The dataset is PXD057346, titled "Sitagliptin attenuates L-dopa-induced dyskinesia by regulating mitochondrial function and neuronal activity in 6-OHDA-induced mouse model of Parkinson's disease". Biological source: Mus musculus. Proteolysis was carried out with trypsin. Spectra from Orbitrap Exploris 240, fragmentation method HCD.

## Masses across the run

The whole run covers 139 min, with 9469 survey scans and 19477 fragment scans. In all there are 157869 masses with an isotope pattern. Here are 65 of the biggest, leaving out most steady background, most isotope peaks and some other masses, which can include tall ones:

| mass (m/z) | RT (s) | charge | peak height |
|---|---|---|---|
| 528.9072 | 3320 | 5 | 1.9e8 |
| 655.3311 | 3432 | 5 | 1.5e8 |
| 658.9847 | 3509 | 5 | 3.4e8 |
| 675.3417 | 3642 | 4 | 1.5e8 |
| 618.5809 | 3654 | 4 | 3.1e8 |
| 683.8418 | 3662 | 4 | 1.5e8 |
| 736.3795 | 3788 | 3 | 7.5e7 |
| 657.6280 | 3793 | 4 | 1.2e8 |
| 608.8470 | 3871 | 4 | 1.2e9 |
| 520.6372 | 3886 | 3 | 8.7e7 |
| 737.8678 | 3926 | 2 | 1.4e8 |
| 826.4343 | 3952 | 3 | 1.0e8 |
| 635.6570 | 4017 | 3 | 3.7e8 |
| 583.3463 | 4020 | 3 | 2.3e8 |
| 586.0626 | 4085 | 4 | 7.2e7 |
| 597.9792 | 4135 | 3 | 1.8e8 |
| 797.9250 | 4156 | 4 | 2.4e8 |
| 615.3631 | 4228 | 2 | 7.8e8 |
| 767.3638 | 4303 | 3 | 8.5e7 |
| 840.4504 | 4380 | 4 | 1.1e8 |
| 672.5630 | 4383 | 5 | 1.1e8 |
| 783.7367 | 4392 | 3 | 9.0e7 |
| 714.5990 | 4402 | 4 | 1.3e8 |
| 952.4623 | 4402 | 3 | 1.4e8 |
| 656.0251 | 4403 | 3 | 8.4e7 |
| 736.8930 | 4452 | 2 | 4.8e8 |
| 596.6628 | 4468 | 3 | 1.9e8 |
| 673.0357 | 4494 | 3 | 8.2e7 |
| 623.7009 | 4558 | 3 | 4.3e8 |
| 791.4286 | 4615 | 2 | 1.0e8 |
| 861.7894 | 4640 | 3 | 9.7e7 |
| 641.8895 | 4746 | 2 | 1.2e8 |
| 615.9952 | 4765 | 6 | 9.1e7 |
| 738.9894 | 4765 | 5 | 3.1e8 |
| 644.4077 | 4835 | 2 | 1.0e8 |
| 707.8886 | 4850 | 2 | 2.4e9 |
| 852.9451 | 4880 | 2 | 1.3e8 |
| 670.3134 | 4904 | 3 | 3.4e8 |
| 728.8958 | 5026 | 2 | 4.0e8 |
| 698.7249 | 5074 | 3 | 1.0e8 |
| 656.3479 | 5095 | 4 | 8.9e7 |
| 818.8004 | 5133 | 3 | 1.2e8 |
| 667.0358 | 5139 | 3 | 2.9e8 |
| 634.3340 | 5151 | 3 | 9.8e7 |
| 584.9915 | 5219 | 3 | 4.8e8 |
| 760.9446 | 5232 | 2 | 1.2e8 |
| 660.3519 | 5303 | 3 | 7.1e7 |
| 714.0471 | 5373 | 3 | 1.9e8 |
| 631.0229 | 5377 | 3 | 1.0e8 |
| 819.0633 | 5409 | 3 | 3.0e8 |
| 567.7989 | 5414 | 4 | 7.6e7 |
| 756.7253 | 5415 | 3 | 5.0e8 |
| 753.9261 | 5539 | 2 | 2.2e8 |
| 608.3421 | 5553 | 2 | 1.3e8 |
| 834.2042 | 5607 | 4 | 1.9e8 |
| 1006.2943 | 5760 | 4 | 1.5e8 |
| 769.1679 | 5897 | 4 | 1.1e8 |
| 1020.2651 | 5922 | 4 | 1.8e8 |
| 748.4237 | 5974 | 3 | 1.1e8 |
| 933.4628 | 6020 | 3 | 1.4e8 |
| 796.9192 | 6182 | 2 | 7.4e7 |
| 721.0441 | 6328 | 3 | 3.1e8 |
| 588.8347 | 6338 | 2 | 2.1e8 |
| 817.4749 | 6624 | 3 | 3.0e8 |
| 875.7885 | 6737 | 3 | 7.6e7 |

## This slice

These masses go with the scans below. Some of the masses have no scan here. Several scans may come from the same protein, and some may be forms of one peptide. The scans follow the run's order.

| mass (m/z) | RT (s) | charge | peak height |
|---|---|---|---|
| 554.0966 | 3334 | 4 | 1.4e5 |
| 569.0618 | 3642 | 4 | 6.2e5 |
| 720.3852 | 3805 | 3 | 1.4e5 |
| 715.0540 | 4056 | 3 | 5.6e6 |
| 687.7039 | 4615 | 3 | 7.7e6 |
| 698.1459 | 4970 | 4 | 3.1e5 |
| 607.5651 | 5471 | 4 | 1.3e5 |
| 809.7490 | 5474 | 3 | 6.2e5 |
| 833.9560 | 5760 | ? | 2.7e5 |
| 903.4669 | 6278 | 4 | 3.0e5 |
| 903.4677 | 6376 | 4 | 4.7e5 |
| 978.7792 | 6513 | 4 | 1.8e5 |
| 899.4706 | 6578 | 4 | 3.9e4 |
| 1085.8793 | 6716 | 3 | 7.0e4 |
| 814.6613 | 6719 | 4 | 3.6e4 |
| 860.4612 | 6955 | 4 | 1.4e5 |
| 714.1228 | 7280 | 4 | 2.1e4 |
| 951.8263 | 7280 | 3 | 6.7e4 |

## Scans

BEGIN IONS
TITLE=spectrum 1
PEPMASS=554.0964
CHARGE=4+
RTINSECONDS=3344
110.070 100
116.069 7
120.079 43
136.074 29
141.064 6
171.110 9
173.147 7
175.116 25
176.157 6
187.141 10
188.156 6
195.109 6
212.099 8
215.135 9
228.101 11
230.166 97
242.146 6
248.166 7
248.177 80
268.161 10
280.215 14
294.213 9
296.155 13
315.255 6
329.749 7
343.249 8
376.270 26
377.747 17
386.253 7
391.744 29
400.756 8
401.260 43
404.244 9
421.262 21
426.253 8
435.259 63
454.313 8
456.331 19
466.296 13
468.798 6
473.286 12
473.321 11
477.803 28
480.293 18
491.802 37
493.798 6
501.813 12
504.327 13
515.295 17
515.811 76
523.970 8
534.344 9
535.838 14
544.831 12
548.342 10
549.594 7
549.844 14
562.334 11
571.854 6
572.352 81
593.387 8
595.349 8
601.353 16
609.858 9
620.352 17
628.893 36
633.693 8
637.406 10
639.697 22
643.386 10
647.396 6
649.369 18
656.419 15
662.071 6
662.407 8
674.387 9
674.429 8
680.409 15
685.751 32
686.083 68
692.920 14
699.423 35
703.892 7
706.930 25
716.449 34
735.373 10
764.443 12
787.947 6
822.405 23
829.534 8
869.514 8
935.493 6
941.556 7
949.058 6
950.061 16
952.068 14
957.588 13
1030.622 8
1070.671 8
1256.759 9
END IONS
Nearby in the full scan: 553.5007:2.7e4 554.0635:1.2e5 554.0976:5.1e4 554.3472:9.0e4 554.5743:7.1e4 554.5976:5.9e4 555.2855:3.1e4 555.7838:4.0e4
Peak identities:
y1	175.116
y4	716.449
y5	829.534
y6	957.588
y7	1070.671
y7++	535.838
y11++	706.930
y12++	764.443
b1++	294.213
b3++	401.260
b5++	480.293
b6	1030.622
b6++	515.811
b7++	572.352
b8++	628.893
b9++	692.920
y4-NH3	699.423
prec-H2O++++	549.594
prec-NH3++++	549.844
cleaved tag	230.166
Ranked matches:
* (tmt)-K(tmt)VN(deam)GTAIIQLPSK(tmt)R 0.99
From: Large ribosomal subunit protein uL2m (Mrpl2, Q9D773)

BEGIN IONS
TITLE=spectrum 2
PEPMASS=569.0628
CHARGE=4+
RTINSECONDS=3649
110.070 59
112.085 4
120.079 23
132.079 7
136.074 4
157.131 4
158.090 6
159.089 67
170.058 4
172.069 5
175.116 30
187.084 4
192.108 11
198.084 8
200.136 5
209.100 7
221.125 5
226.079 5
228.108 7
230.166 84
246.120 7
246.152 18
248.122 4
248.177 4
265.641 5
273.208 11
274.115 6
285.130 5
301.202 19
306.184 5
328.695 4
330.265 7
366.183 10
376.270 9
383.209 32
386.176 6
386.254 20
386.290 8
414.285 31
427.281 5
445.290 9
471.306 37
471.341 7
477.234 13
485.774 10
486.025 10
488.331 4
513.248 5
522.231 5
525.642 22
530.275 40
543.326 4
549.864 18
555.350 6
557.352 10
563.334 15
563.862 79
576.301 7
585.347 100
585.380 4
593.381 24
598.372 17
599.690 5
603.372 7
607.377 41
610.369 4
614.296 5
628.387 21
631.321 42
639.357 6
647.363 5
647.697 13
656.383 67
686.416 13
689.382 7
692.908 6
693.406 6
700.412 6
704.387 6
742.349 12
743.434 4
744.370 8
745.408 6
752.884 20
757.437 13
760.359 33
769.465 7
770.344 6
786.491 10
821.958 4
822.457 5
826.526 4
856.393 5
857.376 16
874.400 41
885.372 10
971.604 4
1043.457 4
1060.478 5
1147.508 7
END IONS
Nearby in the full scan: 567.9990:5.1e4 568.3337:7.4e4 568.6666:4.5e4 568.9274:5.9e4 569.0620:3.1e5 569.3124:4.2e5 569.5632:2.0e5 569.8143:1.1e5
Peak identities:
y1	175.116
y2	246.152
y3	383.209
y3++	192.108
y4	530.275
y4++	265.641
y5	631.321
y6	760.359
y7	874.400
y8	1060.478
y9	1147.508
y10++	752.884
b1	301.202
b2	414.285
b3	471.306
b4	585.347
b5	656.383
b6	769.465
b7++	563.862
b8++	607.377
b9++	700.412
b10++	757.437
b11++	821.958
y1-NH3	158.090
y3-NH3	366.183
y4-NH3	513.248
y5-NH3	614.296
y6-H2O	742.349
y7-H2O	856.393
y7-NH3	857.376
y8-NH3	1043.457
y8-NH3++	522.231
y10-NH3++	744.370
b5-NH3	639.357
b7-NH3++	555.350
b8-H2O++	598.372
a1	273.208
a2	386.290
a4	557.352
a5	628.387
internal GN	172.069
internal HA	209.100
internal SW-CO	246.120
internal SW	274.115
internal FH	285.130
internal TFH	386.176
internal K(tmt)S-H2O	427.281
internal K(tmt)S	445.290
internal LK(tmt)	471.341
internal K(tmt)SWN	745.408
imm H	110.070
imm R-NH3	112.085
imm F	120.079
imm W	159.089
cleaved tag	230.166
b11++ isotope	822.457
Ranked matches:
* (tmt)-AIGNALK(tmt)SWNETFHAR 0.99
From: ATP synthase peripheral stalk subunit d, mitochondrial (Atp5pd, Q9DCX2)

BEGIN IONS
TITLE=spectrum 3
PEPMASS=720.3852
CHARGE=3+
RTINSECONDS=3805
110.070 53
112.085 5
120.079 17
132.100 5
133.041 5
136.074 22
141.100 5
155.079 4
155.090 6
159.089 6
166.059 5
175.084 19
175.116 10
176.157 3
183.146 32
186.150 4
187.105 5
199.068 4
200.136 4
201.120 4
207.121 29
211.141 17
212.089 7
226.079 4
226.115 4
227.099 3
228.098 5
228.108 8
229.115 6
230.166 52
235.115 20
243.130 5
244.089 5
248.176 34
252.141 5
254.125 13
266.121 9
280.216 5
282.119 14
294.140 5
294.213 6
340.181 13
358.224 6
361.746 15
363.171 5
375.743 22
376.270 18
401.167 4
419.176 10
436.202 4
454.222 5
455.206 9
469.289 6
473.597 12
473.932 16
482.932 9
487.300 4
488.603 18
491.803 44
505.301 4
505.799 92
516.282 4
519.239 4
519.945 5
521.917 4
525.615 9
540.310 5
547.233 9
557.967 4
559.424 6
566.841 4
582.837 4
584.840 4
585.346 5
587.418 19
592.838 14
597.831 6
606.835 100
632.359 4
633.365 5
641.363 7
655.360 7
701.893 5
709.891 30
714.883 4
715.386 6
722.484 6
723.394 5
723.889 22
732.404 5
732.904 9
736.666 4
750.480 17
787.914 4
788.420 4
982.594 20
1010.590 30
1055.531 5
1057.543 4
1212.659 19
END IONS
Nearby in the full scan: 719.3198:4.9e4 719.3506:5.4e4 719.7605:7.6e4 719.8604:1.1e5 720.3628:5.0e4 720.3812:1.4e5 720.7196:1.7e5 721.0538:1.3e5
Peak identities:
y1	132.100
b1	587.418
b1++	294.213
b2	750.480
b2++	375.743
b4	1010.590
b4++	505.799
b5	1212.659
b5++	606.835
b6++	655.360
b7++	723.889
b8++	787.914
y2-NH3	229.115
b5-H2O++	597.831
b7-H2O++	714.883
a1	559.424
a2	722.484
a4	982.594
internal PIE	340.181
internal PHQ	363.171
internal PIEN	454.222
imm H	110.070
imm Y	136.074
imm W	159.089
cleaved tag	230.166
b7-H2O++ isotope	715.386
b8++ isotope	788.420
Ranked matches:
* (tmt)-K(tmt)YPYW(ox)PHQPIENL 0.85
* something else 0.15
From: ATP synthase peripheral stalk subunit d, mitochondrial (Atp5pd, Q9DCX2)

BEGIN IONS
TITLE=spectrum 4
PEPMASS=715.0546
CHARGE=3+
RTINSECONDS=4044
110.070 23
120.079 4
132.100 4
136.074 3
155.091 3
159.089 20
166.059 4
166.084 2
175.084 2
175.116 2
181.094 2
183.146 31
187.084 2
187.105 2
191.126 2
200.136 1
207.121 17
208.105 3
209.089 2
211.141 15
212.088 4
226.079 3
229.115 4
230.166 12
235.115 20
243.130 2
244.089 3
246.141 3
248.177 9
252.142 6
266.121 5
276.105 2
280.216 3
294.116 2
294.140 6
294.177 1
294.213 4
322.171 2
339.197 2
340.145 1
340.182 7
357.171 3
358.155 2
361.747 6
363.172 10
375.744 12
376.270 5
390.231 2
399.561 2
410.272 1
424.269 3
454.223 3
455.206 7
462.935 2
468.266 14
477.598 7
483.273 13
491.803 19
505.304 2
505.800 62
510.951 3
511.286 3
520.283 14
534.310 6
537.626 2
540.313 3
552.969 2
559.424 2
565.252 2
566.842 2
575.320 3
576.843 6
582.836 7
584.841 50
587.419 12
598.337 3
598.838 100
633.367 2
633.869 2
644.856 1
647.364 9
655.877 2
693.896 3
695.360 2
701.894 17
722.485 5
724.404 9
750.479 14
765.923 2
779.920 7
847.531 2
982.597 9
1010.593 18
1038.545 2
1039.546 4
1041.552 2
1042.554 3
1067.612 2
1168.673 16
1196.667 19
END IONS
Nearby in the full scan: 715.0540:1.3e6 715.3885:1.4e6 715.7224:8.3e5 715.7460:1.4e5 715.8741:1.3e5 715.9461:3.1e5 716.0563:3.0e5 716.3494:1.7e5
Against scan 3, this peptide measures about 15.99 Da lighter. Shared peaks include scan 3's b1, b1++, b2, b2++, b4, b4++ and y1. Shifted by that mass, divided by the ion's charge: scan 3's b5 to 1196.667, b5++ to 598.838, b6++ to 647.364, b8++ to 779.920.
Peak identities:
y1	132.100
y2	246.141
b1	587.419
b1++	294.213
b2	750.479
b2++	375.744
b3	847.531
b3++	424.269
b4	1010.593
b4++	505.800
b5	1196.667
b5++	598.838
b6++	647.364
b8++	779.920
y2-NH3	229.115
y3-H2O	357.171
y3-NH3	358.155
y6-H2O	695.360
a1	559.424
a2	722.485
a4	982.597
a5	1168.673
internal PI-CO	183.146
internal PH-CO	207.121
internal PI	211.141
internal EN-H2O	226.079
internal PH	235.115
internal IE	243.130
internal EN	244.089
internal HQ	266.121
internal PIE-H2O	322.171
internal QPI	339.197
internal PIE	340.182
internal PHQ	363.172
internal PIEN	454.223
imm H	110.070
imm Y	136.074
imm W	159.089
cleaved tag	230.166
Ranked matches:
* (tmt)-K(tmt)YPYWPHQPIENL 0.98
From: ATP synthase peripheral stalk subunit d, mitochondrial (Atp5pd, Q9DCX2)

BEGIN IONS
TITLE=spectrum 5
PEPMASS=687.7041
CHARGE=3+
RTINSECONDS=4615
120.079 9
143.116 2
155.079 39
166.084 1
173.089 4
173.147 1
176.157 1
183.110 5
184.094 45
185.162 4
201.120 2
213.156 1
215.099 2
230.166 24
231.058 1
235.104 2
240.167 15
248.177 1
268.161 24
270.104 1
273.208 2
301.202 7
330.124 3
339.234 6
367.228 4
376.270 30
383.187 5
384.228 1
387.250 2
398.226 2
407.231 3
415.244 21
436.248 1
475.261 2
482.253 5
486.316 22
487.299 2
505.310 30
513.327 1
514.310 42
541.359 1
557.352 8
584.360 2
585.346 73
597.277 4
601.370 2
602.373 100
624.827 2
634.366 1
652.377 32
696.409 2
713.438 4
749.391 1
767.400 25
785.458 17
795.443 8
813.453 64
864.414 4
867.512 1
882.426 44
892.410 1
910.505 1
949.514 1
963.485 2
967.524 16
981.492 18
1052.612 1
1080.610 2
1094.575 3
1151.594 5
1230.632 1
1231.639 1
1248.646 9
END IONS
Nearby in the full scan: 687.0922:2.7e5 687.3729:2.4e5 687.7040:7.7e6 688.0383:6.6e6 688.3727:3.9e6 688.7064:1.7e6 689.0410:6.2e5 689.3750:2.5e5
Peak identities:
y1	376.270
y2	505.310
y3	652.377
y4	767.400
y5	882.426
y6	981.492
y7	1094.575
y8	1151.594
y9	1248.646
y9++	624.827
b1	301.202
b2	415.244
b3	514.310
b4	585.346
b5	813.453
b5++	407.231
b6	910.505
b7	967.524
b8	1080.610
y2-H2O	487.299
y3-H2O	634.366
y4-H2O	749.391
y5-H2O	864.414
y6-H2O	963.485
y9-H2O	1230.632
b5-H2O	795.443
b5-H2O++	398.226
b7-H2O	949.514
b7-H2O++	475.261
a1	273.208
a2	387.250
a3	486.316
a4	557.352
a5	785.458
a8	1052.612
internal PG	155.079
internal LV-CO	185.162
internal LV	213.156
internal VD	215.099
internal DD	231.058
internal PGL	268.161
internal VDD	330.124
internal PGLV	367.228
internal K(succ)PG	383.187
internal PGLVD	482.253
internal PGLVDD	597.277
imm F	120.079
cleaved tag	230.166
y9-H2O isotope	1231.639
Ranked matches:
* (tmt)-ANVAK(succ)PGLVDDFEK(tmt) 0.90
From: ATP synthase peripheral stalk subunit d, mitochondrial (Atp5pd, Q9DCX2)

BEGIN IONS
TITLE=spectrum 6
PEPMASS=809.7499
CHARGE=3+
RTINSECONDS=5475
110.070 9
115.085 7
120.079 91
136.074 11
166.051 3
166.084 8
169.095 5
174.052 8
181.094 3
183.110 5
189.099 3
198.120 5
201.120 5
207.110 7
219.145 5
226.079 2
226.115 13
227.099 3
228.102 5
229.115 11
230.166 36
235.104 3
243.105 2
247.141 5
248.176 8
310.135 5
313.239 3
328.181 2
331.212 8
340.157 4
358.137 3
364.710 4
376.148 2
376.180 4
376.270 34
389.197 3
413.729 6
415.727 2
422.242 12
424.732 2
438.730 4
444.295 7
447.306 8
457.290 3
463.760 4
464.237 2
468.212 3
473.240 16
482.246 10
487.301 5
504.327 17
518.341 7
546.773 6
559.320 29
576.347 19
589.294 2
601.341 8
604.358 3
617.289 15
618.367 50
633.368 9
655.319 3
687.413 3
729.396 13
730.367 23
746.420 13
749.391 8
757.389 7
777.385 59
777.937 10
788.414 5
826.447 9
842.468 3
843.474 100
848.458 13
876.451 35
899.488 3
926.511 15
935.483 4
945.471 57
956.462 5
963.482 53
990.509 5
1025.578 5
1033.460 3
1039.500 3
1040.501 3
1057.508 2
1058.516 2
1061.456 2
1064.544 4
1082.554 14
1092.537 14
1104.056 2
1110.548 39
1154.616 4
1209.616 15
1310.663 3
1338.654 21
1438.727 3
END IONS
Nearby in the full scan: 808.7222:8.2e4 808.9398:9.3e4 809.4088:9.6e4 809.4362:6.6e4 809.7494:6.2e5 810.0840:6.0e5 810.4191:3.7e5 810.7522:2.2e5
Peak identities:
y1	376.270
y2	504.327
y3	618.367
y4	746.420
y5	843.474
y5++	422.242
y6	990.509
b1	331.212
b2	444.295
b3	559.320
b4	777.385
b5	876.451
b6	963.482
b7	1110.548
b8	1209.616
b9	1338.654
y2-NH3	487.301
y3-NH3	601.341
y4-NH3	729.396
y5-NH3	826.447
y5-NH3++	413.729
y6-CH4SO	926.511
y7-CH4SO	1025.578
y8-CH4SO	1154.616
y15-NH3++	1040.501
b6-H2O	945.471
b7-H2O	1092.537
a4	749.391
a5	848.458
a6	935.483
a7	1082.554
a9	1310.663
prec-CH4SO+++	788.414
internal PQ-CO	198.120
internal ID-CO	201.120
internal SF-CO	207.110
internal FV-CO	219.145
internal PQ	226.115
internal ID	229.115
internal SF	235.104
internal QN	243.105
internal FV	247.141
internal VEV	328.181
internal PQN	340.157
internal EVM(ox)-H2O	358.137
internal EVM(ox)	376.148
internal FVE	376.180
internal PQNQ	468.212
imm F	120.079
cleaved tag	230.166
Ranked matches:
* (tmt)-TIDW(diox)VSFVEVM(ox)PQNQK(tmt) 0.90
From: ATP synthase peripheral stalk subunit d, mitochondrial (Atp5pd, Q9DCX2)

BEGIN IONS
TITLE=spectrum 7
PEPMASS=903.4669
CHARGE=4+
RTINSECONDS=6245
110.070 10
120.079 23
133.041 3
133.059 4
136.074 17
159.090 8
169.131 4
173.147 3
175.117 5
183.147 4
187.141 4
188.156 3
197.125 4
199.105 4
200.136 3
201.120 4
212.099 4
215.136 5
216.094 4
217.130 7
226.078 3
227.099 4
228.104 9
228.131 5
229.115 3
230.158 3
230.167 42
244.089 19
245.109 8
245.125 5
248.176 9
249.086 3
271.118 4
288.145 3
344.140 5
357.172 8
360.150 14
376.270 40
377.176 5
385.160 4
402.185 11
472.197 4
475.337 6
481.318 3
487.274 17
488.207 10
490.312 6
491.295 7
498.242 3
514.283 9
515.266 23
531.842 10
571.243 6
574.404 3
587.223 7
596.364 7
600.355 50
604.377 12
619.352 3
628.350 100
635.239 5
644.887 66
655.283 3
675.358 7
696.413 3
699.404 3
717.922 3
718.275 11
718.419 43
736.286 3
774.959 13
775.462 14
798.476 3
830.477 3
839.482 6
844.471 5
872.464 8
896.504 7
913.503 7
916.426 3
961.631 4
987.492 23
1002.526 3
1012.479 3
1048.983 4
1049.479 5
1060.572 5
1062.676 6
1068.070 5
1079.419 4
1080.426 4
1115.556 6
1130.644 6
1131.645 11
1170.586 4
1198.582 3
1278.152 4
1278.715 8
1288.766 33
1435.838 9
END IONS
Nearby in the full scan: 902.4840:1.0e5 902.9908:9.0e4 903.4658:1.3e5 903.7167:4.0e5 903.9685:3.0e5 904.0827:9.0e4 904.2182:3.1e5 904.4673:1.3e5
Peak identities:
y1	376.270
y2	491.295
y3	604.377
y4	961.631
y4++	481.318
y5	1062.676
y5++	531.842
y6++	596.364
y7	1288.766
y7++	644.887
y8	1435.838
y8++	718.419
y9++	774.959
y10++	839.482
y11++	896.504
y14++	1068.070
b2	288.145
b3	402.185
b4	515.266
b5	628.350
b7	872.464
b8	987.492
b9	1115.556
y10-H2O++	830.477
b2-NH3	271.118
b3-NH3	385.160
b4-NH3	498.242
b10-CH4SO	1198.582
a4	487.274
a5	600.355
a7	844.471
internal TI-CO	187.141
internal TI-H2O	197.125
internal PE-CO	199.105
internal NI-CO	200.136
internal ID-CO	201.120
internal TI	215.136
internal DQ-CO	216.094
internal PF-CO	217.130
internal PE	227.099
internal NI	228.131
internal ID	229.115
internal DQ	244.089
internal PF	245.125
internal M(ox)T	249.086
internal IDD	344.140
internal LNE	357.172
internal PFD	360.150
internal DLNE	472.197
internal PFDQ	488.207
internal PFDQM(ox)	635.239
internal PFDQM(ox)T	736.286
internal PETK(tmt)L	798.476
internal PETK(tmt)LD	913.503
imm F	120.079
cleaved tag	230.167
y9++ isotope	775.462
Ranked matches:
* MRNIIPFDQM(ox)TIDDLNEIFPETK(tmt)LDK(tmt) 0.99
From: ATP synthase peripheral stalk subunit d, mitochondrial (Atp5pd, Q9DCX2)

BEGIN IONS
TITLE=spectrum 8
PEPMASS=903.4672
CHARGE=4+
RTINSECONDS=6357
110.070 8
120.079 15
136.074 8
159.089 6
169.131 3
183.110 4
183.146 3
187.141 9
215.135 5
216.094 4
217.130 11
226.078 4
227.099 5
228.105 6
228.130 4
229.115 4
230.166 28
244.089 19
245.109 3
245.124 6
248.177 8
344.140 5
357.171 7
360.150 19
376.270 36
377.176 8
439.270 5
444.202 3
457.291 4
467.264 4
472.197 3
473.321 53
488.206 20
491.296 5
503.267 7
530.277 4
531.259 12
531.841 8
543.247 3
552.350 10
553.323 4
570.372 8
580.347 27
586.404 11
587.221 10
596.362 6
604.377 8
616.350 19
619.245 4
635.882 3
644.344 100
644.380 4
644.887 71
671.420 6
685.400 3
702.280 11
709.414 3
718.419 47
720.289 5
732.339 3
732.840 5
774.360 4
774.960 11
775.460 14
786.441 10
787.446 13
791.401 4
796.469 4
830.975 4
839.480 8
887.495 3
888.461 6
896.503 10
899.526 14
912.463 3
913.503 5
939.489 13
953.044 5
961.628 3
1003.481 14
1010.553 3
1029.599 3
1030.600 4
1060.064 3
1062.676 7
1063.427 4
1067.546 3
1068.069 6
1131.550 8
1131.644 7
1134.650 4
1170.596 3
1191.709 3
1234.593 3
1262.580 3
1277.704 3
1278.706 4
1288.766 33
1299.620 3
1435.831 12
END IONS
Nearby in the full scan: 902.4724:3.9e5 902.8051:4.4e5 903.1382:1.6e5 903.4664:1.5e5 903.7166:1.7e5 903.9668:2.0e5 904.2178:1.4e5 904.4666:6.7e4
Same precursor as scan 7, but 2 min later. A modification may sit on another residue here, which would move the fragments between the two sites. The peaks in common include scan 7's y7, y7++, y8, y8++, y9++, y10++, y11++ and y14++.
Peak identities:
y1	376.270
y2	491.296
y3	604.377
y4	961.628
y5	1062.676
y5++	531.841
y6	1191.709
y6++	596.362
y7	1288.766
y7++	644.887
y8	1435.831
y8++	718.419
y9++	774.960
y10++	839.480
y11++	896.503
y12++	953.044
y13++	1010.553
y14++	1068.069
b4	531.259
b5	644.344
b7	888.461
b8	1003.481
b9	1131.550
b10	1262.580
y7-H2O++	635.882
y8-H2O++	709.414
y10-NH3++	830.975
y11-H2O++	887.495
b4-CH4SO	467.264
b5-CH4SO	580.347
b8-CH4SO	939.489
b9-CH4SO	1067.546
a4	503.267
a5	616.350
a10	1234.593
internal TI-CO	187.141
internal TI	215.135
internal DQ-CO	216.094
internal PF-CO	217.130
internal PE	227.099
internal NI	228.130
internal ID	229.115
internal DQ	244.089
internal PF	245.124
internal IDD	344.140
internal LNE	357.171
internal PFD	360.150
internal DLNE	472.197
internal PFDQ	488.206
internal PFDQM	619.245
internal PETK(tmt)	685.400
internal PFDQMT	720.289
internal PETK(tmt)LD	913.503
imm F	120.079
cleaved tag	230.166
y9++ isotope	775.460
Ranked matches:
* M(ox)RNIIPFDQMTIDDLNEIFPETK(tmt)LDK(tmt) 0.99
From: ATP synthase peripheral stalk subunit d, mitochondrial (Atp5pd, Q9DCX2)

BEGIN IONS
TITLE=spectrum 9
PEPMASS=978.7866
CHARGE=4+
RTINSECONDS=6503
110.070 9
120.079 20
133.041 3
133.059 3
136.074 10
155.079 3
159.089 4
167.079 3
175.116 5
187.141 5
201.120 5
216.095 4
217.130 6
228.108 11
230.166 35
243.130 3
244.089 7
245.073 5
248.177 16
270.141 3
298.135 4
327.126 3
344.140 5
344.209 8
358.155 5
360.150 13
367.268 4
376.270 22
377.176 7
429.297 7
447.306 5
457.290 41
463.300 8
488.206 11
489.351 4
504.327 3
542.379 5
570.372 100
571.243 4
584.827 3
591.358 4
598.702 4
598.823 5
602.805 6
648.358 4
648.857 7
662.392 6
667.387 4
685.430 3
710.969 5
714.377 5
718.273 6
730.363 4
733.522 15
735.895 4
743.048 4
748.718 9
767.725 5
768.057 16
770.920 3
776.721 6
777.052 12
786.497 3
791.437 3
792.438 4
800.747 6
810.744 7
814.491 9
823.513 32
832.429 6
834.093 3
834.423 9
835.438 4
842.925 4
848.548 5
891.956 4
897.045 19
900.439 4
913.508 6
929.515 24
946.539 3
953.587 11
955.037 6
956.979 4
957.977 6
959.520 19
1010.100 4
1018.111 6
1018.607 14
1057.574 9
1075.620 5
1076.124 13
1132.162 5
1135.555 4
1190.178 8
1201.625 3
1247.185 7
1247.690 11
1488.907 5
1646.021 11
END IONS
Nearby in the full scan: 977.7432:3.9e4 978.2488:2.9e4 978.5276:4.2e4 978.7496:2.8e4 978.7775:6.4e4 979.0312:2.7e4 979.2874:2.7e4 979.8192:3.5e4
Peak identities:
y1	376.270
y2	733.522
y2++	367.268
y3	848.548
y8	1646.021
y8++	823.513
y9++	897.045
y10++	953.587
y11++	1018.111
y12++	1075.620
y13++	1132.162
y15++	1247.185
b1	344.209
b2	457.290
b3	570.372
b5	814.491
b6	929.515
b7	1057.574
a2	429.297
a3	542.379
a5	786.497
internal DQ-CO	216.095
internal EI	243.130
internal DQ	244.089
internal N(deam)E	245.073
internal IDD	344.140
internal LN(deam)E	358.155
internal PFD	360.150
internal PFDQ	488.206
internal PETK(tmt)LD	913.508
imm F	120.079
cleaved tag	230.166
y11++ isotope	1018.607
y12++ isotope	1076.124
y15++ isotope	1247.690
Ranked matches:
* (tmt)-NIIPFDQM(ox)TIDDLN(deam)EIFPETK(tmt)LDK(tmt)K(tmt) picked at isotope +1 0.80
* (tmt)-NIIPFDQM(ox)TIDDLNEIFPETK(tmt)LDK(tmt)K(tmt) picked at isotope +2 0.10
The extra dalton could be deamidation or an isotope peak.
From: ATP synthase peripheral stalk subunit d, mitochondrial (Atp5pd, Q9DCX2)

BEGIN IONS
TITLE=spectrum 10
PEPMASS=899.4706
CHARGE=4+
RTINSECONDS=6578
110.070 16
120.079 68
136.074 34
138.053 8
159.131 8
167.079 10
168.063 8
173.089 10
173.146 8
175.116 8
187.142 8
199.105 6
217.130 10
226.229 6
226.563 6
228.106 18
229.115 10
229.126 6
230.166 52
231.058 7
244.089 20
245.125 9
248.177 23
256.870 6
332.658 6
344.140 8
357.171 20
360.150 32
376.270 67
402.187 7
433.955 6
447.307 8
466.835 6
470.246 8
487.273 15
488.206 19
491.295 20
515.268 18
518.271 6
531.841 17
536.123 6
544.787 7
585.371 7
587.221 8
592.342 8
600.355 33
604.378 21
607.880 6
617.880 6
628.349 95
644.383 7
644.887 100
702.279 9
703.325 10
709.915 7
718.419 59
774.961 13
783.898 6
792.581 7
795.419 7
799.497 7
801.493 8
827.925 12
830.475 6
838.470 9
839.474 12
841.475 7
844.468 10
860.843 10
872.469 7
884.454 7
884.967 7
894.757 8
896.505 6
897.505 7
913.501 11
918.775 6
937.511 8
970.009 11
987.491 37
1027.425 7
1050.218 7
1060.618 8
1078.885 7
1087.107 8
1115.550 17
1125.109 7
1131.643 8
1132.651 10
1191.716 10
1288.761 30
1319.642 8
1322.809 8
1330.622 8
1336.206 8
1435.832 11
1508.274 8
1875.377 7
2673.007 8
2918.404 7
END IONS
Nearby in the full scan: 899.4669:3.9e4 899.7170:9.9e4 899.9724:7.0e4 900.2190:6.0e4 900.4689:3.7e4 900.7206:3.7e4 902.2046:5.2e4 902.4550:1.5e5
Against scan 7, the neutral mass is about 15.99 Da lighter. Recurring here: that scan's y5++, y7, y7++, y8, y8++, y9++, y10++ and y11++.
Peak identities:
y1	376.270
y2	491.295
y3	604.378
y5++	531.841
y6	1191.716
y7	1288.761
y7++	644.887
y8	1435.832
y8++	718.419
y9++	774.961
y10++	839.474
y11++	896.505
b3	402.187
b4	515.268
b5	628.349
b7	872.469
b8	987.491
b9	1115.550
y10-H2O++	830.475
a4	487.273
a5	600.355
a7	844.468
internal PF-CO	217.130
internal ID	229.115
internal DD	231.058
internal DQ	244.089
internal PF	245.125
internal IDD	344.140
internal LNE	357.171
internal PFD	360.150
internal PFDQ	488.206
internal PETK(tmt)LD	913.501
imm F	120.079
cleaved tag	230.166
Ranked matches:
* MRNIIPFDQMTIDDLNEIFPETK(tmt)LDK(tmt) 0.99
From: ATP synthase peripheral stalk subunit d, mitochondrial (Atp5pd, Q9DCX2)

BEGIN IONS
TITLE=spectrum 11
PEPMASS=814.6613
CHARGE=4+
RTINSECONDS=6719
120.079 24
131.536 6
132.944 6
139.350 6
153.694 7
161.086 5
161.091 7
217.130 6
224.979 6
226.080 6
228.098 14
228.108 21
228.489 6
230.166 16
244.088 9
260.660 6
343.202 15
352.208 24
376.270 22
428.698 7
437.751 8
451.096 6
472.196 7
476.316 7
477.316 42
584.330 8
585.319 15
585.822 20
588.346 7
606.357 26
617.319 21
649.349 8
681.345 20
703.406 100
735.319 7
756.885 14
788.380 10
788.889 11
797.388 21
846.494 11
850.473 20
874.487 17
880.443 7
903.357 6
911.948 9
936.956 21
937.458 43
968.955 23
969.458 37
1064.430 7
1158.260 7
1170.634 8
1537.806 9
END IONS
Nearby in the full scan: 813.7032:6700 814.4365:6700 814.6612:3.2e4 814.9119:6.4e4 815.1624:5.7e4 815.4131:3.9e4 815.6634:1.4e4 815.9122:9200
Peak identities:
y1	376.270
y2	477.316
y3	606.357
y4	703.406
y4++	352.208
y5	850.473
b5	874.487
b5++	437.751
b8++	617.319
b9++	681.345
b11++	797.388
b14++	968.955
y3-H2O	588.346
y4-H2O++	343.202
b3-CH4SO	584.330
b11-H2O++	788.380
a5	846.494
internal DQ	244.088
internal DLNE	472.196
imm F	120.079
cleaved tag	230.166
b14++ isotope	969.458
Ranked matches:
* (tmt)-M(ox)RN(deam)IIPFDQMTIDDLNEIFPETK(tmt) 0.85
* something else 0.15
From: ATP synthase peripheral stalk subunit d, mitochondrial (Atp5pd, Q9DCX2)

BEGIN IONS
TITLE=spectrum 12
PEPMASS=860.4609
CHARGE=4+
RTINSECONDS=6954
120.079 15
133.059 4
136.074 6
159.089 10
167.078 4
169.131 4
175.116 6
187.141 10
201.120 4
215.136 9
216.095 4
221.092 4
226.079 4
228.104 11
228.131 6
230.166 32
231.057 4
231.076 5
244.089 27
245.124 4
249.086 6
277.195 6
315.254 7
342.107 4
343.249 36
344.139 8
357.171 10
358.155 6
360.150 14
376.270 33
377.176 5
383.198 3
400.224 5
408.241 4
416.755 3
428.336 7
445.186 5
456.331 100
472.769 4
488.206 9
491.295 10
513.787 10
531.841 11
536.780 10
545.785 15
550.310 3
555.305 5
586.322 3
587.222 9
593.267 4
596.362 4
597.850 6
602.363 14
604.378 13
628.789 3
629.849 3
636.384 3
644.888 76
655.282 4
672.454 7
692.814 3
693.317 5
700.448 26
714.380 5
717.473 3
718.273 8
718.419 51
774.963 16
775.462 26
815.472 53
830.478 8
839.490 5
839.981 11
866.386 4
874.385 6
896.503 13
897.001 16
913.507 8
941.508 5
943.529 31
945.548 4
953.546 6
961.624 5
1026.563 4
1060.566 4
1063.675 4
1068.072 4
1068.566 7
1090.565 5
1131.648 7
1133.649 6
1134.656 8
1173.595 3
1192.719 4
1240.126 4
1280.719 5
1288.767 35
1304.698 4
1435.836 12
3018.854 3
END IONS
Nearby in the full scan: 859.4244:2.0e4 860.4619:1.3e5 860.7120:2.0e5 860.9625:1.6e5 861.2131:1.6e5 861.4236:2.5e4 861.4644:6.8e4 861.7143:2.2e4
Against scan 7, this peptide measures about 172.02 Da lighter. Shared peaks include scan 7's y7, y7++, y8, y8++, y9++, y10++, y11++ and y14++. Moved by the same mass: that scan's b4 to 343.249 (b1 here), b5 to 456.331 (b2 here), b7 to 700.448 (b4 here), b8 to 815.472 (b5 here), b9 to 943.529 (b6 here).
Peak identities:
y1	376.270
y2	491.295
y3	604.378
y4	961.624
y5++	531.841
y6++	596.362
y7	1288.767
y7++	644.888
y8	1435.836
y8++	718.419
y9++	774.963
y10++	839.490
y11++	896.503
y14++	1068.072
b1	343.249
b2	456.331
b4	700.448
b5	815.472
b6	943.529
b7	1090.565
b9	1304.698
y10-H2O++	830.478
y17-NH3++	1240.126
b7-CH4SO	1026.563
b8-H2O	1173.595
a1	315.254
a2	428.336
a4	672.454
internal TI-CO	187.141
internal TI	215.136
internal DQ-CO	216.095
internal M(ox)T-CO	221.092
internal LN	228.131
internal DD	231.057
internal M(ox)T-H2O	231.076
internal DQ	244.089
internal PF	245.124
internal M(ox)T	249.086
internal IDD	344.139
internal LNE	357.171
internal PFD	360.150
internal TIDD	445.186
internal PFDQ	488.206
internal PETK(tmt)LD	913.507
imm F	120.079
cleaved tag	230.166
y9++ isotope	775.462
y11++ isotope	897.001
y14++ isotope	1068.566
Ranked matches:
* (tmt)-IIPFDQM(ox)TIDDLNEIFPETK(tmt)LDK(tmt) 0.99
From: ATP synthase peripheral stalk subunit d, mitochondrial (Atp5pd, Q9DCX2)

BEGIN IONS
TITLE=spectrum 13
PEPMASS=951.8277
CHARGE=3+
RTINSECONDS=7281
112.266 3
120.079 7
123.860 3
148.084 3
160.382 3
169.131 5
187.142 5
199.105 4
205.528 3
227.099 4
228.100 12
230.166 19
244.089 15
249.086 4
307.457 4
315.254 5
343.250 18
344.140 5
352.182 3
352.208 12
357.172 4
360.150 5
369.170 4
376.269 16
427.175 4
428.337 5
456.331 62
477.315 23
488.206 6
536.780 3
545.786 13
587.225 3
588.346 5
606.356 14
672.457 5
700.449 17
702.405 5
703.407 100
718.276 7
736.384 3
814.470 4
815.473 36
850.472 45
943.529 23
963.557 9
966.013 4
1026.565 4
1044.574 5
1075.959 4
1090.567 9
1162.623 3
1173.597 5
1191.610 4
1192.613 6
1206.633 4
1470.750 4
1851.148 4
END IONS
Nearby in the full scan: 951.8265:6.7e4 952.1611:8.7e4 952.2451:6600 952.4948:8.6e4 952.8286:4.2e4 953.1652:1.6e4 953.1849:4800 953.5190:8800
Relative to scan 12, this peptide measures about 585.35 Da lighter. Recurring here: scan 12's b1, b2, b4, b5, b6, b7 and y1. Shifted by that mass, divided by the ion's charge: that scan's y7 to 703.407 (y4 here), y7++ to 352.208 (y4++ here), y8 to 850.472 (y5 here).
Peak identities:
y1	376.269
y2	477.315
y3	606.356
y4	703.407
y4++	352.208
y5	850.472
y6	963.557
y8	1206.633
b1	343.250
b2	456.331
b4	700.449
b5	815.473
b6	943.529
b7	1090.567
b8	1191.610
y3-H2O	588.346
b7-CH4SO	1026.565
b8-H2O	1173.597
b11-CH4SO	1470.750
a1	315.254
a2	428.337
a4	672.457
internal PE-CO	199.105
internal PE	227.099
internal DQ	244.089
internal M(ox)T	249.086
internal IDD	344.140
internal LNE	357.172
internal PFD	360.150
internal PFDQ	488.206
imm F	120.079
cleaved tag	230.166
b8 isotope	1192.613
Ranked matches:
* (tmt)-IIPFDQM(ox)TIDDLNEIFPETK(tmt) 0.99
From: ATP synthase peripheral stalk subunit d, mitochondrial (Atp5pd, Q9DCX2)

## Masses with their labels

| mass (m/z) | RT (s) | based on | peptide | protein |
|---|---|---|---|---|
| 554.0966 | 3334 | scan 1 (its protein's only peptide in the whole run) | (tmt)-K(tmt)VN(deam)GTAIIQLPSK(tmt)R | Mrpl2 (rests on one peptide) |
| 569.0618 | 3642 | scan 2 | (tmt)-AIGNALK(tmt)SWNETFHAR | Atp5pd |
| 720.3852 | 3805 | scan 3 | (tmt)-K(tmt)YPYW(ox)PHQPIENL | Atp5pd |
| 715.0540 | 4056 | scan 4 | (tmt)-K(tmt)YPYWPHQPIENL | Atp5pd |
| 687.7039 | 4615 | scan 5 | (tmt)-ANVAK(succ)PGLVDDFEK(tmt) | Atp5pd |
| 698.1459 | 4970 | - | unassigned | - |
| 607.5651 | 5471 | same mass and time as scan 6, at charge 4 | (tmt)-TIDW(diox)VSFVEVM(ox)PQNQK(tmt) | Atp5pd |
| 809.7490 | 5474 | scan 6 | (tmt)-TIDW(diox)VSFVEVM(ox)PQNQK(tmt) | Atp5pd |
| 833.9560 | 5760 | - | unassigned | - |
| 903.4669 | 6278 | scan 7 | MRNIIPFDQM(ox)TIDDLNEIFPETK(tmt)LDK(tmt) | Atp5pd |
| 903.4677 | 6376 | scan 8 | M(ox)RNIIPFDQMTIDDLNEIFPETK(tmt)LDK(tmt) | Atp5pd |
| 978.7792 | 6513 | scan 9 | (tmt)-NIIPFDQM(ox)TIDDLN(deam)EIFPETK(tmt)LDK(tmt)K(tmt) picked at isotope +1 (uncertain) | Atp5pd |
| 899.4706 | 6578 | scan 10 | MRNIIPFDQMTIDDLNEIFPETK(tmt)LDK(tmt) | Atp5pd |
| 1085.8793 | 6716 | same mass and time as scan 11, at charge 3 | (tmt)-M(ox)RN(deam)IIPFDQMTIDDLNEIFPETK(tmt) | Atp5pd |
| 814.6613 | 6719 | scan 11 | (tmt)-M(ox)RN(deam)IIPFDQMTIDDLNEIFPETK(tmt) | Atp5pd |
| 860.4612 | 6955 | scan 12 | (tmt)-IIPFDQM(ox)TIDDLNEIFPETK(tmt)LDK(tmt) | Atp5pd |
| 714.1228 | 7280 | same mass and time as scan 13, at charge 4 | (tmt)-IIPFDQM(ox)TIDDLNEIFPETK(tmt) | Atp5pd |
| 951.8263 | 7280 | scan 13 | (tmt)-IIPFDQM(ox)TIDDLNEIFPETK(tmt) | Atp5pd |

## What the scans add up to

- Scans 2, 3, 4, 5, 6, 7, 8, 9, 10, 11, 12 and 13: 9 peptides of ATP synthase peripheral stalk subunit d, mitochondrial (Atp5pd, Q9DCX2). These scans cover residues 10-41, 59-72 and 122-161 of its 161 residues.